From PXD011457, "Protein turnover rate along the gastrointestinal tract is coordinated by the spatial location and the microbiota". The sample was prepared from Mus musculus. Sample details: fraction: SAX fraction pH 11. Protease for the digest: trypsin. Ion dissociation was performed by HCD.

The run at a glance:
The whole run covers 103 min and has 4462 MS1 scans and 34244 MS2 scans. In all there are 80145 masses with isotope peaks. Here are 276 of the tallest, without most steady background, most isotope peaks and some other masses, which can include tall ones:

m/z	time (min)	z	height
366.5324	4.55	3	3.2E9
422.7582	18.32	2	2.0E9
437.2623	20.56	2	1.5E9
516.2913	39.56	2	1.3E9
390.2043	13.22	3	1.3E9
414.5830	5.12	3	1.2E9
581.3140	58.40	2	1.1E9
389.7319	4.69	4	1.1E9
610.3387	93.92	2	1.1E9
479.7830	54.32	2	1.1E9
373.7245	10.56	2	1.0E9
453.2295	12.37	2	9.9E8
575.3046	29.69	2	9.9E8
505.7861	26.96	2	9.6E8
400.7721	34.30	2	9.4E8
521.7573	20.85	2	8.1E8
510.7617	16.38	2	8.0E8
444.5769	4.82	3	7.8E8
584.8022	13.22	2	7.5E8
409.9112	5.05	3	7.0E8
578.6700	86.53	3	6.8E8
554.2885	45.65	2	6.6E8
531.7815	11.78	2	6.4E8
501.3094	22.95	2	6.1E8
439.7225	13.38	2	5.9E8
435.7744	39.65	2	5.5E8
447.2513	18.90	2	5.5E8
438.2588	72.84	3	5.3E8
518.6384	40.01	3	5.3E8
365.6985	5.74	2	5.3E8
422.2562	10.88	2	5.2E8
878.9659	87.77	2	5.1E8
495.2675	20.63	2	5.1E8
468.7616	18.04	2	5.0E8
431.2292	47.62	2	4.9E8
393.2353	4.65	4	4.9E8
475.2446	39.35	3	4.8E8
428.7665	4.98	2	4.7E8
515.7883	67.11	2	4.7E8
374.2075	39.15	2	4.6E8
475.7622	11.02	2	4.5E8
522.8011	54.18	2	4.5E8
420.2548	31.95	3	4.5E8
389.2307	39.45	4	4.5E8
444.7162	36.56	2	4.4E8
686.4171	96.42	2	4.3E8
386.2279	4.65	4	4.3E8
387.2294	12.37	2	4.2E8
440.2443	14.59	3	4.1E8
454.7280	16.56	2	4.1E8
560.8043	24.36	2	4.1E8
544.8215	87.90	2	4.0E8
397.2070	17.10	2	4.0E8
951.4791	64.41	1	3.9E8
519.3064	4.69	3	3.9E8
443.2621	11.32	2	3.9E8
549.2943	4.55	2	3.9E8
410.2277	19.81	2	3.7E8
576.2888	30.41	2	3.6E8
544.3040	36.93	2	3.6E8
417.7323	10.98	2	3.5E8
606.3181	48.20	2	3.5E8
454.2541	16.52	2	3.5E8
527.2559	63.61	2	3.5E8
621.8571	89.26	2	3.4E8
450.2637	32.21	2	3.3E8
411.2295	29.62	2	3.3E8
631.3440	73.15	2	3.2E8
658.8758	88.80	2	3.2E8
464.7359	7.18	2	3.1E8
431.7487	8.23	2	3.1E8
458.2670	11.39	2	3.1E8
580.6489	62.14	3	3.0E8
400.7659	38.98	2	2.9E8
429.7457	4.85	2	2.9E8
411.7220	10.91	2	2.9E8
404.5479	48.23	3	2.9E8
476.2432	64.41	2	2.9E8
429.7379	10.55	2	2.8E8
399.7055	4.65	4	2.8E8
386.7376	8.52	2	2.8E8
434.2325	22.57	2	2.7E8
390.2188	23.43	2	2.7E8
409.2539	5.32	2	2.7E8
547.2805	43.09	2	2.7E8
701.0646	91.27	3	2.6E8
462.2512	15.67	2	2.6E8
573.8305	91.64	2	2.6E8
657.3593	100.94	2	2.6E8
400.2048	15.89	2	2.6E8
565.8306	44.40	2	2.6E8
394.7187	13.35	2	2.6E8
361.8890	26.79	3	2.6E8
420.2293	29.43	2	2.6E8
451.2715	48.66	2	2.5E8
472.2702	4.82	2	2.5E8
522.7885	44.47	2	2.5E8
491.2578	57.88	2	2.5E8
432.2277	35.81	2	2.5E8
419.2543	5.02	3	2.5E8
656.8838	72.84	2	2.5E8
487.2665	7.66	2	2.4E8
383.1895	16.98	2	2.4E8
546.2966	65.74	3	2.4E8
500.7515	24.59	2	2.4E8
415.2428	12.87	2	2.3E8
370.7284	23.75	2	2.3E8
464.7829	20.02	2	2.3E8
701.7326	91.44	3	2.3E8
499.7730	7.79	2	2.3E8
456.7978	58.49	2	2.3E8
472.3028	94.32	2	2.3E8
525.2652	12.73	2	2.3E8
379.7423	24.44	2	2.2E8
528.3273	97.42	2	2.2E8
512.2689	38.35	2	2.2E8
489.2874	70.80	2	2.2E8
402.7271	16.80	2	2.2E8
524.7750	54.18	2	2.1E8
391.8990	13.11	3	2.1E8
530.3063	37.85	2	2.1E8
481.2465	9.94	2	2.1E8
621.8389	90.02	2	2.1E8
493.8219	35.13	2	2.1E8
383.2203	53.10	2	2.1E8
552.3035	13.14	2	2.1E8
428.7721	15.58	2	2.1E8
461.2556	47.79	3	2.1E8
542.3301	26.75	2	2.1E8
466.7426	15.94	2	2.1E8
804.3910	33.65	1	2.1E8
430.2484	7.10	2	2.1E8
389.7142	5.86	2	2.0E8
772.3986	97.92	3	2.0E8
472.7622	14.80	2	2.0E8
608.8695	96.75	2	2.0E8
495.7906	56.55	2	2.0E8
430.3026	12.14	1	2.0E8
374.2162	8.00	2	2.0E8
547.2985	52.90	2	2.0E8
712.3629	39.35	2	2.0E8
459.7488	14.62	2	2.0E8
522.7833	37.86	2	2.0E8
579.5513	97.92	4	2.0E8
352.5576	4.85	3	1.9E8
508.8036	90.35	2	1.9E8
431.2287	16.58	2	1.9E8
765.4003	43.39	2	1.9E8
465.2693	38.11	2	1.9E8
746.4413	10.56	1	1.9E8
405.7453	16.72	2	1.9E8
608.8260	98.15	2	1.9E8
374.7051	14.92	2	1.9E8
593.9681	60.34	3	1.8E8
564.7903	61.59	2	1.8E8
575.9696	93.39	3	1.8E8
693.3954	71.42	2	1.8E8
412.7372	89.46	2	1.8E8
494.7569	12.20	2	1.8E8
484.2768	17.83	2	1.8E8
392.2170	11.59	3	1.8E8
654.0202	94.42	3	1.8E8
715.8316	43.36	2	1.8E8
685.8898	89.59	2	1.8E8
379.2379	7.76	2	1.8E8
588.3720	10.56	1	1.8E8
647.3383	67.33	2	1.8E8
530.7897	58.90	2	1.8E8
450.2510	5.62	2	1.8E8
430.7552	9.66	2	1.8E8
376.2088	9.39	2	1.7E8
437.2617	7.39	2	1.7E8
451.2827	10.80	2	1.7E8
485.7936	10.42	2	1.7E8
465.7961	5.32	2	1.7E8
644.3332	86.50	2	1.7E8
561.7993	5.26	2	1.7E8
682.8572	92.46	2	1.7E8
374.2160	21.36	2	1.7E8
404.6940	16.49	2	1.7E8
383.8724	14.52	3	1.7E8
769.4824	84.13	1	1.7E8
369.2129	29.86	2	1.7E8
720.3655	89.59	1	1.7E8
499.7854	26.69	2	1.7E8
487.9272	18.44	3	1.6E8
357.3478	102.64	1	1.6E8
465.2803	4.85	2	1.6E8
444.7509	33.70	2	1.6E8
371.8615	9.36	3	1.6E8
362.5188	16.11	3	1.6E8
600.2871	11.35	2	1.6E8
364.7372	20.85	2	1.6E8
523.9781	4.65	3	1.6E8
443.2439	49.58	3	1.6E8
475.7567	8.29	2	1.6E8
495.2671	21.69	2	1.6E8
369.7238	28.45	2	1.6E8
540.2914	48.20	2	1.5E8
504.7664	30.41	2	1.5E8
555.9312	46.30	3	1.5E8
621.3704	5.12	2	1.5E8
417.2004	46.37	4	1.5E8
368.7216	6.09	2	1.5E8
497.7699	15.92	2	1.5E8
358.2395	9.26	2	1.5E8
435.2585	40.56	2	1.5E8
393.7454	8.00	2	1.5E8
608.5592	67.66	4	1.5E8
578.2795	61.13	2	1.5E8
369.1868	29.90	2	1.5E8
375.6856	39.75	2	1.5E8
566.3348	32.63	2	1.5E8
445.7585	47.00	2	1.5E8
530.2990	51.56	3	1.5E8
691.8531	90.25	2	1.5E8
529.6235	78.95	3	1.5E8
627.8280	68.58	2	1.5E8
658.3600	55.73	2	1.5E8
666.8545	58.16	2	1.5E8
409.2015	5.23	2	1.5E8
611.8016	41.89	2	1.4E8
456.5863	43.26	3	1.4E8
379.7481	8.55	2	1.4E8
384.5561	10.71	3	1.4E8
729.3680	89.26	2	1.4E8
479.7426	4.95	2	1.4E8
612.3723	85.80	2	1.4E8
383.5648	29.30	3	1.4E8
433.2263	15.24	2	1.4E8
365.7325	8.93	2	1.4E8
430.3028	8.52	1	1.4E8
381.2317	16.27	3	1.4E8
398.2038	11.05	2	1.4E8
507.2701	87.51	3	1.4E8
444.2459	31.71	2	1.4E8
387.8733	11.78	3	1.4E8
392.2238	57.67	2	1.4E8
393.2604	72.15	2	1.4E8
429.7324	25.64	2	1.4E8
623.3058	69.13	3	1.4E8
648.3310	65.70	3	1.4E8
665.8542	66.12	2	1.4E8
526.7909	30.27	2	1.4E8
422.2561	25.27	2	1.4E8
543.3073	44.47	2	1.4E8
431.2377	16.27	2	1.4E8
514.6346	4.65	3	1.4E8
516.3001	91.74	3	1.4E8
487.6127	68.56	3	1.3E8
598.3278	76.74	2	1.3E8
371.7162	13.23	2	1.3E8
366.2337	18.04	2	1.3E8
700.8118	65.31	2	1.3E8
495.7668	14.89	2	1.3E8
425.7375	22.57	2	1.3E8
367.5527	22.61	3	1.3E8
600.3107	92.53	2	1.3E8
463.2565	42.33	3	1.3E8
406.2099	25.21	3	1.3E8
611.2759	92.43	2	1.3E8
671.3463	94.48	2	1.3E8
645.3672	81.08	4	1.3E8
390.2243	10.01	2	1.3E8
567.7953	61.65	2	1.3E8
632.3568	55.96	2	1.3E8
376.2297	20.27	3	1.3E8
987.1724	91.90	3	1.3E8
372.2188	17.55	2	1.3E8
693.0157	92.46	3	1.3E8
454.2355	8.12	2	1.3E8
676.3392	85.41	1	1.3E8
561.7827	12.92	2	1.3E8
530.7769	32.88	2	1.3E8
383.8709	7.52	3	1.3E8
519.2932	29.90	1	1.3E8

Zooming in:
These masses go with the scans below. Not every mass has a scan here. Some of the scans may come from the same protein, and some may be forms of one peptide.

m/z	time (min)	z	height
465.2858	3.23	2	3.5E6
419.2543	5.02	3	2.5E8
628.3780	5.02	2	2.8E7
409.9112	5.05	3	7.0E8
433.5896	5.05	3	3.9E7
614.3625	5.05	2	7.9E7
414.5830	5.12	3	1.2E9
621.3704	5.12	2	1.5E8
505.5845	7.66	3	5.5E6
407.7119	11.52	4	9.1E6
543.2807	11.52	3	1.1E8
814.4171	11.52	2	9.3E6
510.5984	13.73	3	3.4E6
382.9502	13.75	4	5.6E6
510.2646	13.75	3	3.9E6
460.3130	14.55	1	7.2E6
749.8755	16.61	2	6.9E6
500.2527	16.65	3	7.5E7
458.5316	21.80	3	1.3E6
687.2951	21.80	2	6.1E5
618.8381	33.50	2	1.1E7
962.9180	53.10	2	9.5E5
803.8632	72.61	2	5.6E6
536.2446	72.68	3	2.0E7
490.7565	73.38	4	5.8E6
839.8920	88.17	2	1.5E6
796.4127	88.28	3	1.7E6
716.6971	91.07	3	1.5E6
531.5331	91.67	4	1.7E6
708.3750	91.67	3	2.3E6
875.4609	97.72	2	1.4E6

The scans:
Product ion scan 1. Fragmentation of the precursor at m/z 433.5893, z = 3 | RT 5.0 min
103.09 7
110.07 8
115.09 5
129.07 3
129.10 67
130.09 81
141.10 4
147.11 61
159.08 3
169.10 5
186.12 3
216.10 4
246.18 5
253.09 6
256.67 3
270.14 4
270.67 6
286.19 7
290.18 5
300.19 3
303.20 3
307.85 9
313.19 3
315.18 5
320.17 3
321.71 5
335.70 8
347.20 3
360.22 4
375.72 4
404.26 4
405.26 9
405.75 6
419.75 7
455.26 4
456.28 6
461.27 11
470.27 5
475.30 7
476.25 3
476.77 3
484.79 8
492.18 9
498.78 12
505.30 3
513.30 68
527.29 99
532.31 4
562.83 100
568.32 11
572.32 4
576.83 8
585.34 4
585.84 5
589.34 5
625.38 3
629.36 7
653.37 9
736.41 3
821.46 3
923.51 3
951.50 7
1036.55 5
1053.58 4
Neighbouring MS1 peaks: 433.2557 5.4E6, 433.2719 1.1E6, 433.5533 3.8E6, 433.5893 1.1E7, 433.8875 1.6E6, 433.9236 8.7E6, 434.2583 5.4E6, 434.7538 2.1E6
Annotation:
y1 147.11
y2 246.18
y3 303.20
y4 360.22
y5 461.27
y6 532.31
y7 629.36
y7^2 315.18
b4^2 256.67
b5^2 300.19
b6^2 335.70
b8^2 419.75
b9^2 470.27
b10^2 498.78
b11 1053.58
b11^2 527.29
b12^2 576.83
y1-17 130.09
y12-18^2 562.83
b6-17 653.37
b7-17^2 375.72
b8-17 821.46
b11-17 1036.55
b12-17^2 568.32
a1 129.10
int(AP-28) 141.10
int(SA) 159.08
int(AP) 169.10
int(TGG) 216.10
int(PAT) 270.14
Assignment: (+57.02)-VARKSAPATGGVK
Conf.: low, 40%
Alternatives: VARK(+57.02)SAPATGGVK, very low, 25%
From: a variant or close relative of Histone H3.2 (H3c2, P84228), if the peptide is right

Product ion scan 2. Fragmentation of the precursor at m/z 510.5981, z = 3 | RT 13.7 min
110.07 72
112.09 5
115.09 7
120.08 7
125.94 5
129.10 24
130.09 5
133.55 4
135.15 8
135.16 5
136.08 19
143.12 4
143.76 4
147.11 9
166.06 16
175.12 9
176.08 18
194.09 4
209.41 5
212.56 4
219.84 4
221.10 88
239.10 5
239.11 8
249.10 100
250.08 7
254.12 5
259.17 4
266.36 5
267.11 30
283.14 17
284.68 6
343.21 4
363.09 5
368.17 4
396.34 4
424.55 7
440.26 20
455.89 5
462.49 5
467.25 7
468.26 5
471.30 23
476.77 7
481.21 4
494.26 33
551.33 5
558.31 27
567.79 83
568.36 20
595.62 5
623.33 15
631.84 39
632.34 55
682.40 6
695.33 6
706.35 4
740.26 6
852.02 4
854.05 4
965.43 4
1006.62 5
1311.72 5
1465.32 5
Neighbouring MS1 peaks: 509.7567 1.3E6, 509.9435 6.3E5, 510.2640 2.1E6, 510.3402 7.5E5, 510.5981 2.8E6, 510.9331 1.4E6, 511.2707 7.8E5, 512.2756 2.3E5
Annotation:
y1 147.11
y4 471.30
y5 568.36
y5^2 284.68
y6 682.40
y8^2 476.77
y9^2 558.31
y10^2 631.84
y11^3 467.25
b2 267.11
b7^2 481.21
y1-18 129.10
y1-17 130.09
y5-17 551.33
y8-17^2 468.26
y10-17^2 623.33
b2-18 249.10
a2 239.11
Imm-H 110.07
Imm-R-17 112.09
Imm-F 120.08
Imm-Y 136.08
y10^2 isotope 632.34
Assignment: EHFYNRNPPARK with an M+1 precursor
Conf.: very high, 99%
From: Polypeptide N-acetylgalactosaminyltransferase 4 (Galnt4, O08832)

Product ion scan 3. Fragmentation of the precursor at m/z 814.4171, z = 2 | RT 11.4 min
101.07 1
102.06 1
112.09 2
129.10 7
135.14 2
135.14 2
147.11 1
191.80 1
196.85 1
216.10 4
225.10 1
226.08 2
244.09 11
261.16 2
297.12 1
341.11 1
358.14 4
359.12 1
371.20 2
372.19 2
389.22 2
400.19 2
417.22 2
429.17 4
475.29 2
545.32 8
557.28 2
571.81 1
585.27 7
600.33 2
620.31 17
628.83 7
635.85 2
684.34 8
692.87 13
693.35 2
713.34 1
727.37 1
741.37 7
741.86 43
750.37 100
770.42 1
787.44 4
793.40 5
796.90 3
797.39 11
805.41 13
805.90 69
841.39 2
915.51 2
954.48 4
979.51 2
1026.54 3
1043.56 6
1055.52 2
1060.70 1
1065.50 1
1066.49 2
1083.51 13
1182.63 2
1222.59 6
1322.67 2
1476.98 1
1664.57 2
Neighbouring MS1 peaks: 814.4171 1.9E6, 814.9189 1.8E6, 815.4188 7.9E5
Annotation:
y1 147.11
y2 261.16
y3 389.22
y4 545.32
y6 787.44
y7 915.51
y8 1043.56
y9^2 600.33
y10^2 635.85
y11^2 692.87
b2 244.09
b3 358.14
b4 429.17
b5 585.27
b6 713.34
b7 841.39
b8 954.48
b9 1083.51
b10^2 620.31
b11^2 684.34
b12^2 741.37
y1-18 129.10
y3-18 371.20
y3-17 372.19
y6-17 770.42
y8-17 1026.54
y9-17 1182.63
b2-18 226.08
b3-17 341.11
b9-18 1065.50
b9-17 1066.49
b10-17 1222.59
a2 216.10
a5 557.28
a9 1055.52
precursor-18^2 805.41
precursor-17^2 805.90
Imm-Q 101.07
Imm-E 102.06
Imm-R-17 112.09
Assignment: NENARQQLERQNK
Conf.: very high, 99%
From: Myosin-9 (Myh9, Q8VDD5)

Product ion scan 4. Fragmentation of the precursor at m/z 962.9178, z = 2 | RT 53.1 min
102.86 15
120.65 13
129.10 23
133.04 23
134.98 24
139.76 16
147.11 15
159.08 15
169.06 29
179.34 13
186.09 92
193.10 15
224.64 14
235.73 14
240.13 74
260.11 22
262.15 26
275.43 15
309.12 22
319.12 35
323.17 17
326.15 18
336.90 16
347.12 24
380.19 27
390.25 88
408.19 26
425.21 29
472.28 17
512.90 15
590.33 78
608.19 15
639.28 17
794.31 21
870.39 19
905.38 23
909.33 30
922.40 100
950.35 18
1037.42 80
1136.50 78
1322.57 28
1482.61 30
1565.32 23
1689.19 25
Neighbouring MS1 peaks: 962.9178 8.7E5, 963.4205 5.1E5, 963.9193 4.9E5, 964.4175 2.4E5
Annotation:
y1 147.11
y3 390.25
y5 590.33
y8 922.40
y9 1037.42
y10 1136.50
y11 1322.57
y12 1482.61
b2 186.09
y1-18 129.10
y8-17 905.38
b2-17 169.06
b4-18 326.15
b5-18 425.21
int(GT) 159.08
int(VC(+57.02)) 260.11
int(C(+57.02)W-28) 319.12
int(C(+57.02)W) 347.12
Imm-C(cam) 133.04
Assignment: GQGTVC(+57.02)WVDC(+57.02)GDAESRK
Conf.: very high, 99%
From: Protein disulfide-isomerase A5 (Pdia5, Q921X9)

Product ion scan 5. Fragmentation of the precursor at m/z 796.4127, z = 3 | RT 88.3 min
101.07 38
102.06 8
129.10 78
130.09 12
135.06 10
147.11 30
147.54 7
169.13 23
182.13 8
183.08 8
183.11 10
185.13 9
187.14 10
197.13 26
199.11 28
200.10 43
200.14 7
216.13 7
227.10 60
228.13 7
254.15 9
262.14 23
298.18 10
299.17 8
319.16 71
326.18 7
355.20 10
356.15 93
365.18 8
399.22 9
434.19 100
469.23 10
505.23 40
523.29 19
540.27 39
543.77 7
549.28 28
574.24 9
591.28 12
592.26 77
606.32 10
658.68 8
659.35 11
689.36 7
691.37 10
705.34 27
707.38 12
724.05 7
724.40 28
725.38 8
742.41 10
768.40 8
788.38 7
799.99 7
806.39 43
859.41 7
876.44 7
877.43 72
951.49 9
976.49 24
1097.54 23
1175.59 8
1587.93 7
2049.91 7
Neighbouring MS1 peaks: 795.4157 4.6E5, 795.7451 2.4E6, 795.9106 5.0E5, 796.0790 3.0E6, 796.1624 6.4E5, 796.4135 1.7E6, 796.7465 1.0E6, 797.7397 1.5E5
Annotation:
y1 147.11
y2 262.14
y8 877.43
b2 216.13
b11 1097.54
b11^2 549.28
b14^2 691.37
y1-18 129.10
y1-17 130.09
y10-18^2 543.77
b2-17 199.11
b3-17 298.18
b11-18^2 540.27
Imm-Q 101.07
Assignment: KSVSVTSSFSSGKVQSPFLGNDK with an M+1 precursor
Conf.: low, 40%
Alternatives: KSVSVTSSFSSGKVQSPFLGN(+0.98)DK, very low, 35%
From: NACHT, LRR and PYD domains-containing protein 10 (Nlrp10, Q8CCN1), if the peptide is right

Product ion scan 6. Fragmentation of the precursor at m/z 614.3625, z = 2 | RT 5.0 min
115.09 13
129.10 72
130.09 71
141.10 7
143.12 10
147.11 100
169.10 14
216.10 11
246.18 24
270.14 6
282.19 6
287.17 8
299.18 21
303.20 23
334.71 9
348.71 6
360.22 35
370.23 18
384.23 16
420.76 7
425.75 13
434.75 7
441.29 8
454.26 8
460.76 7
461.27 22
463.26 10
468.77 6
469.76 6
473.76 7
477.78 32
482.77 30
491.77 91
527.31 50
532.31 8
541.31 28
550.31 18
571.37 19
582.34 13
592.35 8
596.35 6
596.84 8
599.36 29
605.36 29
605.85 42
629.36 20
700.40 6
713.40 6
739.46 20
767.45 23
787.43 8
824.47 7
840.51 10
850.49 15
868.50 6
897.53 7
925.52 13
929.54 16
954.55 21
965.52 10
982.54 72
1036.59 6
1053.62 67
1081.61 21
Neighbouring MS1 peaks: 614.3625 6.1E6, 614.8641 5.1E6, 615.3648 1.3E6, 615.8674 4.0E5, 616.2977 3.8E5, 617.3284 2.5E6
Annotation:
y1 147.11
y2 246.18
y3 303.20
y4 360.22
y5 461.27
y6 532.31
y7 629.36
y8 700.40
y9 787.43
y10 929.54
b3 299.18
b4 441.29
b6 599.36
b7^2 348.71
b8 767.45
b8^2 384.23
b9 868.50
b9^2 434.75
b10 925.52
b10^2 463.26
b11 982.54
b11^2 491.77
b12 1081.61
b12^2 541.31
y1-18 129.10
y1-17 130.09
b6-17 582.34
b9-18 850.49
b9-18^2 425.75
b10-18^2 454.26
b11-17 965.52
b11-18^2 482.77
a2 115.09
a6 571.37
a8 739.46
a9 840.51
a10 897.53
a11 954.55
a12 1053.62
precursor-18^2 605.36
precursor-17^2 605.85
int(AP-28) 141.10
int(AP) 169.10
int(TGG) 216.10
int(PAT) 270.14
Assignment: AARK(+14.02)SAPATGGVK
Conf.: high, 90%
From: Histone H3.2 (H3c2, P84228) (or a close relative)

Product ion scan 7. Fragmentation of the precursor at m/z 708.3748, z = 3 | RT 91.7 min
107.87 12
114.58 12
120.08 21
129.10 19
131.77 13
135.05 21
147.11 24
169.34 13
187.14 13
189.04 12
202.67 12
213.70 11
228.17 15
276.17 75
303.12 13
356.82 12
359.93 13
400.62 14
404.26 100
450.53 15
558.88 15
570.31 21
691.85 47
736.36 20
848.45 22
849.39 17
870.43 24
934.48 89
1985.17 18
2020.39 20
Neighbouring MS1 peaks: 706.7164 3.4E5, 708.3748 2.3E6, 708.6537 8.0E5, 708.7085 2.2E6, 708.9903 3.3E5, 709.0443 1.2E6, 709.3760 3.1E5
Annotation:
y1 147.11
y3 404.26
y7 870.43
y9^2 570.31
y11^2 691.85
y14^2 848.45
y16^2 934.48
y1-18 129.10
a3 228.17
Assignment: AAIGDTLVQDIRYSTDTRK
Conf.: high, 90%
From: Phenazine biosynthesis-like domain-containing protein 1 (Pbld1, Q9DCG6)

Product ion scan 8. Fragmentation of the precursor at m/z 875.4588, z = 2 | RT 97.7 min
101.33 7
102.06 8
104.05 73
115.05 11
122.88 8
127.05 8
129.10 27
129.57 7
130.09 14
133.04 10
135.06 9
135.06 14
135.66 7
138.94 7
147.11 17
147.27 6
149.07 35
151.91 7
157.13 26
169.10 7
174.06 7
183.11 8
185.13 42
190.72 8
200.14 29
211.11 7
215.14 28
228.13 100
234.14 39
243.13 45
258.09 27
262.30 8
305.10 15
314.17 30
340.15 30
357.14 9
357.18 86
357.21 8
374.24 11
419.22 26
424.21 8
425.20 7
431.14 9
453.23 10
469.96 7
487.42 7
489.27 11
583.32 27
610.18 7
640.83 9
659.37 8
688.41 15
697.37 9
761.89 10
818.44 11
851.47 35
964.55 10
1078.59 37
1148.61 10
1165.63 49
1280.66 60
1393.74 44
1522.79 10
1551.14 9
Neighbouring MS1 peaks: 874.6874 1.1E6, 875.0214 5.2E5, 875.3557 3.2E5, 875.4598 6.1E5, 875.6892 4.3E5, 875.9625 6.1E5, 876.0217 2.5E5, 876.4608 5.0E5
Annotation:
y1 147.11
y2 234.14
y4 419.22
y6 688.41
y7 851.47
y8 964.55
y9 1078.59
y10 1165.63
y10^2 583.32
y11 1280.66
y11^2 640.83
y12 1393.74
y12^2 697.37
y13 1522.79
y13^2 761.89
y14^2 818.44
b1 115.05
b2 228.13
b3 357.18
y1-18 129.10
y1-17 130.09
y10-17 1148.61
a2 200.14
int(LE-28) 215.14
int(LE) 243.13
Imm-E 102.06
Assignment: (+43.01)-ALELDSNLYRIGQSK
Conf.: high, 85%
From: Myosin-9 (Myh9, Q8VDD5)

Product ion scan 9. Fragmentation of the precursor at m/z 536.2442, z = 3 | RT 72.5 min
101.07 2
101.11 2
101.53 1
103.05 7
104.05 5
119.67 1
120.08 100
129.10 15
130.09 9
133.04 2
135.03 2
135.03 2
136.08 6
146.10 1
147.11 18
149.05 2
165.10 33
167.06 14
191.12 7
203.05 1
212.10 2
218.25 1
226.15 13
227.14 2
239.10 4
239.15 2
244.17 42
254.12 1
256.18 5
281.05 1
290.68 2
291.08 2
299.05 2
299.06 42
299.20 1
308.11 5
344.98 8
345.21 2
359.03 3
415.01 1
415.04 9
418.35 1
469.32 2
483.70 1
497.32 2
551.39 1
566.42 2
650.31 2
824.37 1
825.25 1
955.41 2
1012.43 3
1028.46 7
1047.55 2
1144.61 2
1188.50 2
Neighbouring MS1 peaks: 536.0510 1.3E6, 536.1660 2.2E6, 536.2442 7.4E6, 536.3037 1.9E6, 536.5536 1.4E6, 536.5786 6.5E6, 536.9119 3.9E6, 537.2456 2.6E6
Annotation:
y1 147.11
y2 244.17
y3 345.21
y11^2 650.31
b2 308.11
y1-18 129.10
y1-17 130.09
y2-18 226.15
y2-17 227.14
Imm-K 101.11
Imm-M 104.05
Imm-F 120.08
Imm-C(cam) 133.04
Assignment: FC(+57.02)FSNRMSTMTPK
Conf.: high, 90%
From: Transmembrane emp24 domain-containing protein 2 (Tmed2, Q9R0Q3)

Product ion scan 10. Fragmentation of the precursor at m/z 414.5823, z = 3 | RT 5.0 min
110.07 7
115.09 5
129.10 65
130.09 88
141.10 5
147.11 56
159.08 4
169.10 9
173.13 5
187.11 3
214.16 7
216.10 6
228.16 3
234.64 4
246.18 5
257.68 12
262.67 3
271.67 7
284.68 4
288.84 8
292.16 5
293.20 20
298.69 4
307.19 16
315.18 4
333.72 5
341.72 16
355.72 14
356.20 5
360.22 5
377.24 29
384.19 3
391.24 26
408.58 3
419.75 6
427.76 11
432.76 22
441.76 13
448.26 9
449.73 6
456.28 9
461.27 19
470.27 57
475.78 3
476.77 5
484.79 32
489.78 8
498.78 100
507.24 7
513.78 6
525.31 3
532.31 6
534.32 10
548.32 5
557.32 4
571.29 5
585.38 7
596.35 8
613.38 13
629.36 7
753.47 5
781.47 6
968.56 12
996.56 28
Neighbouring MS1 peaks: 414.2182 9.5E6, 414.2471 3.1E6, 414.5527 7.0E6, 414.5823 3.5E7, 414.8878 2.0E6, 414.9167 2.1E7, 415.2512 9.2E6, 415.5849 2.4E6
Annotation:
y1 147.11
y2 246.18
y4 360.22
y5 461.27
y6 532.31
y7 629.36
y7^2 315.18
b4^2 228.16
b5^2 271.67
b6 613.38
b6^2 307.19
b7^2 355.72
b8 781.47
b8^2 391.24
b9^2 441.76
b10^2 470.27
b11 996.56
b11^2 498.78
b12^2 548.32
y1-18 129.10
y1-17 130.09
b5-17 525.31
b5-18^2 262.67
b6-17 596.35
b9-18^2 432.76
b11-18^2 489.78
a6 585.38
a8 753.47
a11 968.56
precursor-18^3 408.58
int(AP-28) 141.10
int(SA) 159.08
int(AP) 169.10
int(TGG) 216.10
int(PATGG) 384.19
Assignment: VARKSAPATGGVK
Conf.: very high, 99%
From: a variant or close relative of Histone H3.2 (H3c2, P84228)

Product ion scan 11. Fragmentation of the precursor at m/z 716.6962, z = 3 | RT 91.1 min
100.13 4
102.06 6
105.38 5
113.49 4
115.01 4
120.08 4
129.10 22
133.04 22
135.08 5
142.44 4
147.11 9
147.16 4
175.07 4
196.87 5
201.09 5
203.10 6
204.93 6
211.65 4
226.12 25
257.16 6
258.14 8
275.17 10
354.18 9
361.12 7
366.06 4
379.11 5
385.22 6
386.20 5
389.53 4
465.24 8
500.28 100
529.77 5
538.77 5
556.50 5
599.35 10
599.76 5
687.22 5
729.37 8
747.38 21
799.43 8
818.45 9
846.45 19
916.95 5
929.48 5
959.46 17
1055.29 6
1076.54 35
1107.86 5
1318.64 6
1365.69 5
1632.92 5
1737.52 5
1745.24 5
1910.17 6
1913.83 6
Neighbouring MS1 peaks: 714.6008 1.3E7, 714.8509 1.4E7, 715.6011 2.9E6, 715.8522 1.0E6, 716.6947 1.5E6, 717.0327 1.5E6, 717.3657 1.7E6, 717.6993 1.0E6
Annotation:
y1 147.11
y2 275.17
y4 500.28
y5 599.35
y7 799.43
y8 959.46
b6 747.38
b7 846.45
b9 1076.54
b9^2 538.77
y1-18 129.10
y2-18 257.16
y2-17 258.14
y3-18 385.22
y3-17 386.20
b6-18 729.37
b8-18 929.48
b8-18^2 465.24
b9-18^2 529.77
a1 102.06
a7 818.45
int(AE) 201.09
int(PQ) 226.12
int(PQQ) 354.18
int(C(+57.02)AE) 361.12
Imm-F 120.08
Imm-C(cam) 133.04
Assignment: EIRFNSVTELC(+57.02)AEVPQQK
Conf.: very high, 99%
From: Polypeptide N-acetylgalactosaminyltransferase 4 (Galnt4, O08832)

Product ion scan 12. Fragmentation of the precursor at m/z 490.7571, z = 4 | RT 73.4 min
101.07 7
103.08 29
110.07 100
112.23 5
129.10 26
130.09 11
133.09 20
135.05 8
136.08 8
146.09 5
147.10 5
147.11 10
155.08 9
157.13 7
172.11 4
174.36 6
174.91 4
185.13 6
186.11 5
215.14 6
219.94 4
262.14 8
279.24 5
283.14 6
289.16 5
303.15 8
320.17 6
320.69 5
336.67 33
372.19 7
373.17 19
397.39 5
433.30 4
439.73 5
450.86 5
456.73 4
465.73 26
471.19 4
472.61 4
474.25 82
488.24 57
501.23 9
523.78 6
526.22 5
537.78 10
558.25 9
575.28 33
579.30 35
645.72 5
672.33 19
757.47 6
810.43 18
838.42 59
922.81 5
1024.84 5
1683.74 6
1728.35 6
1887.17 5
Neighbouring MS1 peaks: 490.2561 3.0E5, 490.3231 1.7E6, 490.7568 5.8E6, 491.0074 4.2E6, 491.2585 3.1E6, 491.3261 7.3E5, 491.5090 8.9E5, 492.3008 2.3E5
Annotation:
y1 147.11
y2 262.14
y5 575.28
y6 672.33
y6^2 336.67
b2 320.17
b7 838.42
b8^2 488.24
b9^2 537.78
y1-18 129.10
y1-17 130.09
y3-18 372.19
y3-17 373.17
y4-17 501.23
y5-17 558.25
b2-17 303.15
b10-18^2 579.30
a7 810.43
int(PG) 155.08
int(TI) 215.14
int(PGQ) 283.14
int(PGQQD) 526.22
Imm-Q 101.07
Imm-H 110.07
Imm-Y 136.08
Assignment: YRFLSNGHVTIPGQQDK
Conf.: very high, 99%
From: Myosin-9 (Myh9, Q8VDD5)

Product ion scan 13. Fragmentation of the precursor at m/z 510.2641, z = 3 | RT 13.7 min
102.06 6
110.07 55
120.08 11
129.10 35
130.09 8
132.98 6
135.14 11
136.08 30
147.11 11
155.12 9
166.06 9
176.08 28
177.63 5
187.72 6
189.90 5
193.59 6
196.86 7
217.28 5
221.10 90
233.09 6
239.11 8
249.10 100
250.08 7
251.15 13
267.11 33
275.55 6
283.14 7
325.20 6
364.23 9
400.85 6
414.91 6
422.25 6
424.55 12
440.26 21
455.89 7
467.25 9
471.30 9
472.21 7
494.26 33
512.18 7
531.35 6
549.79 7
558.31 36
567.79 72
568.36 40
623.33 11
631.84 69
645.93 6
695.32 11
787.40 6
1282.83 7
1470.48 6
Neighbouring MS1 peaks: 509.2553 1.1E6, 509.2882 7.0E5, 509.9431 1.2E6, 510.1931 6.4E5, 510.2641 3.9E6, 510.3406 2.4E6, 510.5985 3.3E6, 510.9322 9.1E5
Annotation:
y1 147.11
y4 471.30
y5 568.36
y9^2 558.31
y10^2 631.84
y11^3 467.25
b2 267.11
y1-18 129.10
y1-17 130.09
y9-17^2 549.79
y10-17^2 623.33
b2-18 249.10
b7-18^2 472.21
a1 102.06
a2 239.11
int(PAR) 325.20
int(PPAR) 422.25
Imm-H 110.07
Imm-F 120.08
Imm-Y 136.08
Assignment: EHFYNRNPPARK
Conf.: high, 90%
From: Polypeptide N-acetylgalactosaminyltransferase 4 (Galnt4, O08832)

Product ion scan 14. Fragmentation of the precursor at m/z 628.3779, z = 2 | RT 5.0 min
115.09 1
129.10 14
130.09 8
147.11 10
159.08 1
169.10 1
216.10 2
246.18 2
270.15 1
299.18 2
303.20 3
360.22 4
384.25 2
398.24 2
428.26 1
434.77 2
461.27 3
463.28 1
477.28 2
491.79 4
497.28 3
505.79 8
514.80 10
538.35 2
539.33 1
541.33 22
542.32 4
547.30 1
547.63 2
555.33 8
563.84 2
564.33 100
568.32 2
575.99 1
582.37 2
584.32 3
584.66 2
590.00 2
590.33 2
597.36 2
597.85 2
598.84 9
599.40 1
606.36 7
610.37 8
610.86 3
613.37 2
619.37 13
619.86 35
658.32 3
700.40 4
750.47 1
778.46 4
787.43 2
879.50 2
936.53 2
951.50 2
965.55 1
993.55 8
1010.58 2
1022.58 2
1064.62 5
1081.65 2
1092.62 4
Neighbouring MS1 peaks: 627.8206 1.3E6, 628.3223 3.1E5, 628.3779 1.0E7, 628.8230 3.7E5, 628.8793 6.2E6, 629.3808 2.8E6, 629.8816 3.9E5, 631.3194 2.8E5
Relative to scan 6, the neutral mass is about 28.03 Da heavier. Shared peaks include that scan's b3, y1, y2, y3, y4, y5, y8 and y9. Moved by the same mass, divided by the ion's charge: that scan's b8^2 to 398.24, b10^2 to 477.28, b11 to 1010.58, b11^2 to 505.79, b12^2 to 555.33.
Annotation:
y1 147.11
y2 246.18
y3 303.20
y4 360.22
y5 461.27
y8 700.40
y9 787.43
b3 299.18
b8^2 398.24
b10^2 477.28
b11 1010.58
b11^2 505.79
b12^2 555.33
y1-18 129.10
y1-17 130.09
b5-18 538.35
b5-17 539.33
b6-17 610.37
b8-17 778.46
b9-17 879.50
b10-17 936.53
b11-17 993.55
b11-17^2 497.28
b12-17 1092.62
a2 115.09
precursor-18^2 619.37
precursor-17^2 619.86
int(TGG) 216.10
int(PAT) 270.15
Assignment: AARK(+42.05)SAPATGGVK
Conf.: high, 90%
From: Histone H3.2 (H3c2, P84228) (or a close relative)

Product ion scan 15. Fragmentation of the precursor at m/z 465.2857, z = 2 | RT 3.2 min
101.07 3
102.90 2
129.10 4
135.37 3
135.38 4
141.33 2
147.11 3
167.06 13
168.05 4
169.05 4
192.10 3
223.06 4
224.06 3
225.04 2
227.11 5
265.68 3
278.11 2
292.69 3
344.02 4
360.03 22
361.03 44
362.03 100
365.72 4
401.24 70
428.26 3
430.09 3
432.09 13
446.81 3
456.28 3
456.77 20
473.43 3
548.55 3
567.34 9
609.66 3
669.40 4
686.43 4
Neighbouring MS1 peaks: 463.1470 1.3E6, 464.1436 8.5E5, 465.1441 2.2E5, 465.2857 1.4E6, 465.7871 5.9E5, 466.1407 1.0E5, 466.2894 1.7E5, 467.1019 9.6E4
Annotation:
y1 147.11
y6 686.43
b4 428.26
b5^2 292.69
y1-18 129.10
y6-17 669.40
b2-17 227.11
b5-17 567.34
precursor-18^2 456.28
precursor-17^2 456.77
Imm-Q 101.07
Assignment: SRAIRQAK
Conf.: high, 90%
From: Myosin-9 (Myh9, Q8VDD5) (or a close relative)

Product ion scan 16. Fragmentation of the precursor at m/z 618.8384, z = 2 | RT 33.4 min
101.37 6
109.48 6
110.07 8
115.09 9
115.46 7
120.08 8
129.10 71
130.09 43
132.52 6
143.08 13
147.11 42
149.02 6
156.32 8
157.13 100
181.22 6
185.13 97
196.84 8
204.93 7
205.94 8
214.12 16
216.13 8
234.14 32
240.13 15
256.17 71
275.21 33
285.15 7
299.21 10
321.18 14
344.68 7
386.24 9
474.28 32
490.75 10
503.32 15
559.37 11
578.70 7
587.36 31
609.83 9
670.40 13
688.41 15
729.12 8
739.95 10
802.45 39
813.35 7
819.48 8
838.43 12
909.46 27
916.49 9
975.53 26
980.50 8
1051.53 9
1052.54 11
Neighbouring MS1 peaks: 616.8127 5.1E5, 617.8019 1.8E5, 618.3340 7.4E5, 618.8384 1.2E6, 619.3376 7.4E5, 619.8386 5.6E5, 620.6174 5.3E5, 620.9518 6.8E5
Annotation:
y1 147.11
y2 234.14
y3 321.18
b4 474.28
b5 587.36
b6 688.41
b7 802.45
b8 916.49
y1-18 129.10
y1-17 130.09
y2-18 216.13
b6-18 670.40
a5 559.37
precursor-18^2 609.83
Imm-F 120.08
Assignment: RLGFITNNSSK
Conf.: very high, 99%
From: Glycerol-3-phosphate phosphatase (Pgp, Q8CHP8)

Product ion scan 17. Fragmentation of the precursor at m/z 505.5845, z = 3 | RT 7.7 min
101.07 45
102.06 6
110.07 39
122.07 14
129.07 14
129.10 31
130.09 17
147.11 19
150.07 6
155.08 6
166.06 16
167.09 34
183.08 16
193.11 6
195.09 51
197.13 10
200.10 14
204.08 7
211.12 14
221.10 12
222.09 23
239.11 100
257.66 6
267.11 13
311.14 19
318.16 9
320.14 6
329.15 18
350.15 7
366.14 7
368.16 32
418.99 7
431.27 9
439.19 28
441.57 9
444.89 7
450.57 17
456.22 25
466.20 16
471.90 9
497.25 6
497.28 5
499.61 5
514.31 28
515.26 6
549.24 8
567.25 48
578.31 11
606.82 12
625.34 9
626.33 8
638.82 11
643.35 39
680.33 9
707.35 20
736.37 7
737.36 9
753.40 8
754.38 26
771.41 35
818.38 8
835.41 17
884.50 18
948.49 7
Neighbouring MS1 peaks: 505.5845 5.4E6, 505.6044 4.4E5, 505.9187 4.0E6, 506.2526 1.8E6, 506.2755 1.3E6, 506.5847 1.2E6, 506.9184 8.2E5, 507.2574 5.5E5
Annotation:
y1 147.11
y3 431.27
y4 578.31
y5 707.35
y6 835.41
y7 948.49
y10^2 638.82
y11^3 471.90
b2 239.11
b3 368.16
b4 439.19
b5 567.25
b6 680.33
y1-18 129.10
y1-17 130.09
y4-64 514.31
y5-64 643.35
y6-64 771.41
y6-17 818.38
y7-64 884.50
y10-64^2 606.82
b2-18 221.10
b3-18 350.15
b5-18 549.24
a2 211.12
int(EAQ-18) 311.14
int(EAQ) 329.15
int(HEAQ) 466.20
Imm-Q 101.07
Imm-E 102.06
Imm-H 110.07
Assignment: THEAQIQEM(+15.99)RQK
Conf.: very high, 99%
From: Myosin-9 (Myh9, Q8VDD5)

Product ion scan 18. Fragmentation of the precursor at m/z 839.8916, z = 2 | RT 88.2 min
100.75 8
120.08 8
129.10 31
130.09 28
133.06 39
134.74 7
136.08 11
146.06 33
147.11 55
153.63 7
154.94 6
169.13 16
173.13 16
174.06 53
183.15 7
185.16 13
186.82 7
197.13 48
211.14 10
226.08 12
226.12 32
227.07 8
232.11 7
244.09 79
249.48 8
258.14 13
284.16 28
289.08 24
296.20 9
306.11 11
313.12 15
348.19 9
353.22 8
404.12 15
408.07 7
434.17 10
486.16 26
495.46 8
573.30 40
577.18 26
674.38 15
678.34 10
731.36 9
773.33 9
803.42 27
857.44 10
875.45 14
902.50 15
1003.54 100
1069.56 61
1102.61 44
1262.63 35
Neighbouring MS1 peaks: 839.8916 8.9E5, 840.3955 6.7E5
Annotation:
y1 147.11
y5 674.38
y6 803.42
y7 902.50
y8 1003.54
y9 1102.61
y10 1262.63
b1 174.06
b2 289.08
b4 577.18
y1-18 129.10
y1-17 130.09
y2-18 258.14
a1 146.06
int(DQ) 244.09
int(DQC(+57.02)) 404.12
Assignment: (+42.01)-MDQC(+57.02)VTVERELEK
Conf.: very high, 99%
From: E3 ubiquitin-protein ligase RMND5A (Rmnd5a, Q80YQ8)

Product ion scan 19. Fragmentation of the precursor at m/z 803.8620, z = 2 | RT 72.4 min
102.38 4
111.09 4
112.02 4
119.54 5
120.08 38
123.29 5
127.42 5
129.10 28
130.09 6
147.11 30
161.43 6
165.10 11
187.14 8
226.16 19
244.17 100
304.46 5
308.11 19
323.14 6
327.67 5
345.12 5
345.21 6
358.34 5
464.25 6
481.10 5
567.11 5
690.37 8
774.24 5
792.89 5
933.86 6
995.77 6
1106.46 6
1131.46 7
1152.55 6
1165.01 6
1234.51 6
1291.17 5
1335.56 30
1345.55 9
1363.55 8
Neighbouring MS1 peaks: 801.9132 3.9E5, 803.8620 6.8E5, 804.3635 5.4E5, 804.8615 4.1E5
The same neutral mass as scan 9, in a different charge state and at about the same time. The peaks in common include scan 9's b2, y1, y2 and y3.
Annotation:
y1 147.11
y2 244.17
y3 345.21
y10 1152.55
b2 308.11
b9 1131.46
b11 1363.55
y1-18 129.10
y1-17 130.09
y2-18 226.16
b11-18 1345.55
a11 1335.56
Imm-F 120.08
Assignment: FC(+57.02)FSNRMSTMTPK
Conf.: very high, 99%
From: Transmembrane emp24 domain-containing protein 2 (Tmed2, Q9R0Q3)

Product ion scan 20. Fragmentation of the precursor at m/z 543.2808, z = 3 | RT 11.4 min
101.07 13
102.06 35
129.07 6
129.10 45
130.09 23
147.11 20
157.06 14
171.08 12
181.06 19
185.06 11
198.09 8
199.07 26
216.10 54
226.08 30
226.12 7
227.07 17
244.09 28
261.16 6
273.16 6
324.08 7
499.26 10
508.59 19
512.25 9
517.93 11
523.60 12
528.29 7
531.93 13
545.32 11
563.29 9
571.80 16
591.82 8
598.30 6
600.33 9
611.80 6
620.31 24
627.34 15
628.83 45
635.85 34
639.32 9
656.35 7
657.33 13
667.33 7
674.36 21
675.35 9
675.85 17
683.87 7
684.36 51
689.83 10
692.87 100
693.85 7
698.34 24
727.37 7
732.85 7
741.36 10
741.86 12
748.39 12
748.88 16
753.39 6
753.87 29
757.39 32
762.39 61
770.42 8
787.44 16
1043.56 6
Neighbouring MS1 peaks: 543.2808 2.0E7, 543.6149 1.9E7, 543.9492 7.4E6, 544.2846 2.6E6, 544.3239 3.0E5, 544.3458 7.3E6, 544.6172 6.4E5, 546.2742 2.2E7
The same neutral mass as scan 3, in a different charge state and at about the same time. The peaks in common include that scan's y1, y2, y4, y6, y8, y9^2, y10^2 and y11^2.
Annotation:
y1 147.11
y2 261.16
y4 545.32
y4^2 273.16
y5 674.36
y6 787.44
y8 1043.56
y9^2 600.33
y10^2 635.85
y11^2 692.87
y12^2 757.39
b2 244.09
b10^2 620.31
b12^2 741.36
y1-18 129.10
y1-17 130.09
y4-17 528.29
y5-18 656.35
y5-17 657.33
y6-17 770.42
y9-17^2 591.82
y10-17^2 627.34
y11-18^2 683.87
y11-17^2 684.36
y12-18^2 748.39
y12-17^2 748.88
b2-18 226.08
b2-17 227.07
b10-17^2 611.80
b12-17^2 732.85
a2 216.10
Imm-Q 101.07
Imm-E 102.06
b12^2 isotope 741.86
Assignment: NENARQQLERQNK
Conf.: very high, 99%
From: Myosin-9 (Myh9, Q8VDD5)

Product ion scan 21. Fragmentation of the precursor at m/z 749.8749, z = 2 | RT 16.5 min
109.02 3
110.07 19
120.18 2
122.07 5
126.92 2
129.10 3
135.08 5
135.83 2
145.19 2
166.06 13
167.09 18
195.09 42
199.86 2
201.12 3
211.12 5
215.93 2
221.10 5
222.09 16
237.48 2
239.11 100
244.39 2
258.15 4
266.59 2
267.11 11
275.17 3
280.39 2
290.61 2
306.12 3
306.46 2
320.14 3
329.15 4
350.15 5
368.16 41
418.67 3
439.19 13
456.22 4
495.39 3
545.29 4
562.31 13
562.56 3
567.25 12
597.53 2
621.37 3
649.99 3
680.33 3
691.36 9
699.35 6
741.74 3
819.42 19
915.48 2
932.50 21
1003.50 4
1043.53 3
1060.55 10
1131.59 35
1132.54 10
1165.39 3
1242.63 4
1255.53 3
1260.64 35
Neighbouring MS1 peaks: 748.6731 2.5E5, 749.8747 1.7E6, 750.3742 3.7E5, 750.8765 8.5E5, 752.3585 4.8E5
Compared with scan 17, the neutral mass is about 16.00 Da lighter. The peaks in common include scan 17's b2, b3, b4, b5 and b6. Shifted by that mass: scan 17's y4 to 562.31, y5 to 691.36, y6 to 819.42, y7 to 932.50.
Annotation:
y2 275.17
y4 562.31
y5 691.36
y6 819.42
y7 932.50
y8 1060.55
y9 1131.59
y10 1260.64
y11^2 699.35
b2 239.11
b3 368.16
b4 439.19
b5 567.25
b6 680.33
y1-18 129.10
y2-17 258.15
y4-17 545.29
y7-17 915.48
y8-17 1043.53
y10-18 1242.63
b2-18 221.10
b3-18 350.15
a2 211.12
int(HE) 267.11
int(EAQ) 329.15
Imm-H 110.07
Assignment: THEAQIQEMRQK
Conf.: very high, 99%
From: Myosin-9 (Myh9, Q8VDD5)

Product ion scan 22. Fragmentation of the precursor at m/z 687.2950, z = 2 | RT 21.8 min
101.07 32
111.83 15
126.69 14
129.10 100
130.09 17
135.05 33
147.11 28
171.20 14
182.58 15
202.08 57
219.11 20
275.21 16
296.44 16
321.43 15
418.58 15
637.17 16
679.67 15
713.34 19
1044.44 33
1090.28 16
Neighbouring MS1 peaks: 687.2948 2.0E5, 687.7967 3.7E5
Annotation:
y1 147.11
y2 275.21
y5 713.34
y8 1044.44
b2 202.08
y1-18 129.10
y1-17 130.09
Imm-Q 101.07
Assignment: SNQESDC(+57.02)MFKK
Conf.: very high, 99%
From: Glycerol-3-phosphate phosphatase (Pgp, Q8CHP8)

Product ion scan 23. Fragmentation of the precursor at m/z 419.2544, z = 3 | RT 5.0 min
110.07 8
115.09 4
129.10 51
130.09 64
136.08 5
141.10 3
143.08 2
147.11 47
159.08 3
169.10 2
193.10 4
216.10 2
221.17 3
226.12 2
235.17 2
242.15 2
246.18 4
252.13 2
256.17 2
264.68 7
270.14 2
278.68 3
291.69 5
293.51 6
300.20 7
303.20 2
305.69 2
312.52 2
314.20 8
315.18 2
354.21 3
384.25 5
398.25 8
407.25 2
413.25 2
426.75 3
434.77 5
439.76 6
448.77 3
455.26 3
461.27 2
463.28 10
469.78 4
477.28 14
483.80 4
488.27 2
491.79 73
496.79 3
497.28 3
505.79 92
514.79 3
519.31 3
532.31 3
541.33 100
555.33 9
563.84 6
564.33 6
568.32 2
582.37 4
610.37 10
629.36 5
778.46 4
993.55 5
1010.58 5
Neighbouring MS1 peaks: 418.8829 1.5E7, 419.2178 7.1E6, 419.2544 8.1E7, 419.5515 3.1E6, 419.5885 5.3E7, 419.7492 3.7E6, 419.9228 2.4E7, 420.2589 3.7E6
Same neutral mass as scan 14, in a different charge state and at about the same time. The peaks in common include that scan's b10^2, b11, b11^2, b12^2, y1, y2, y3 and y5.
Annotation:
y1 147.11
y2 246.18
y3 303.20
y5 461.27
y6 532.31
y7 629.36
y7^2 315.18
b2 143.08
b4^2 235.17
b5^2 278.68
b6^2 314.20
b8^2 398.25
b9^2 448.77
b10^2 477.28
b11 1010.58
b11^2 505.79
b12^2 555.33
y1-18 129.10
y1-17 130.09
b6-17 610.37
b6-17^2 305.69
b7-17^2 354.21
b8-17 778.46
b9-18^2 439.76
b11-17 993.55
b11-18^2 496.79
b11-17^2 497.28
a2 115.09
precursor-18^3 413.25
int(AP-28) 141.10
int(SA) 159.08
int(AP) 169.10
int(TGG) 216.10
int(PAT-18) 252.13
int(PAT) 270.14
Assignment: AARK(+42.05)SAPATGGVK
Conf.: high, 85%
From: Histone H3.2 (H3c2, P84228) (or a close relative)

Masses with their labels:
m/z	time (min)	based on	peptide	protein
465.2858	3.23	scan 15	SRAIRQAK	Myh9 (or a close relative)
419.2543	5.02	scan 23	AARK(+42.05)SAPATGGVK	H3c2 (or a close relative)
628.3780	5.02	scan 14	AARK(+42.05)SAPATGGVK	H3c2 (or a close relative)
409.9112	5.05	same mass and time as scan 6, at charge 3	AARK(+14.02)SAPATGGVK	H3c2 (or a close relative)
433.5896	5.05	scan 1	(+57.02)-VARKSAPATGGVK (only a guess)	a variant or close relative of H3c2, if the peptide is right
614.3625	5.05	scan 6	AARK(+14.02)SAPATGGVK	H3c2 (or a close relative)
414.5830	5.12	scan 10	VARKSAPATGGVK	a variant or close relative of H3c2
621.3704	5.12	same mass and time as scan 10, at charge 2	VARKSAPATGGVK	a variant or close relative of H3c2
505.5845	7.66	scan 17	THEAQIQEM(+15.99)RQK	Myh9
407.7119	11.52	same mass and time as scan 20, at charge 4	NENARQQLERQNK	Myh9
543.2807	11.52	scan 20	NENARQQLERQNK	Myh9
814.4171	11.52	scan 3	NENARQQLERQNK	Myh9
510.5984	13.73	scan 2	EHFYNRNPPARK with an M+1 precursor	Galnt4
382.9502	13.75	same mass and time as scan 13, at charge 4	EHFYNRNPPARK	Galnt4
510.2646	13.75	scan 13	EHFYNRNPPARK	Galnt4
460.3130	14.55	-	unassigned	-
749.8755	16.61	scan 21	THEAQIQEMRQK	Myh9
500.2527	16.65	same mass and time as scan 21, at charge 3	THEAQIQEMRQK	Myh9
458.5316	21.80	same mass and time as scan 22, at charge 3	SNQESDC(+57.02)MFKK	Pgp
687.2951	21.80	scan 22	SNQESDC(+57.02)MFKK	Pgp
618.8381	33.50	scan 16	RLGFITNNSSK	Pgp
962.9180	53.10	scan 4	GQGTVC(+57.02)WVDC(+57.02)GDAESRK	Pdia5
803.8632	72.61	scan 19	FC(+57.02)FSNRMSTMTPK	Tmed2
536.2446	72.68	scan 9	FC(+57.02)FSNRMSTMTPK	Tmed2
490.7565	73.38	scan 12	YRFLSNGHVTIPGQQDK	Myh9
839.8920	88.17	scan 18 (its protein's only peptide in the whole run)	(+42.01)-MDQC(+57.02)VTVERELEK	Rmnd5a (rests on one peptide)
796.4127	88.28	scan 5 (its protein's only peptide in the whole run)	KSVSVTSSFSSGKVQSPFLGNDK with an M+1 precursor (only a guess)	Nlrp10, if the peptide is right (rests on one peptide)
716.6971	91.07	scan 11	EIRFNSVTELC(+57.02)AEVPQQK	Galnt4
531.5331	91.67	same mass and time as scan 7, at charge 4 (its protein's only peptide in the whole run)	AAIGDTLVQDIRYSTDTRK	Pbld1 (rests on one peptide)
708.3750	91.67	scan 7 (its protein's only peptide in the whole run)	AAIGDTLVQDIRYSTDTRK	Pbld1 (rests on one peptide)
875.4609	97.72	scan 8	(+43.01)-ALELDSNLYRIGQSK	Myh9

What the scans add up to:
- Scans 2, 11 and 13: 2 peptides of Polypeptide N-acetylgalactosaminyltransferase 4 (Galnt4, O08832). These scans cover residues 392-403 and 493-510 of its 578 residues.
- Scans 3, 8, 12, 15, 17, 20 and 21: 5 peptides of Myosin-9 (Myh9, Q8VDD5). These scans cover residues 262-269, 300-316, 746-760, 1182-1193 and 1776-1788 of its 1960 residues. 1 of the peptides could also come from a close relative.
- Scans 6, 10, 14 and 23: 2 peptides of Histone H3.2 (H3c2, P84228) or of its close relatives. Scan 1 may belong here too.
- Scans 16 and 22: 2 peptides of Glycerol-3-phosphate phosphatase (Pgp, Q8CHP8). These scans cover residues 62-72 and 291-301 of its 321 residues.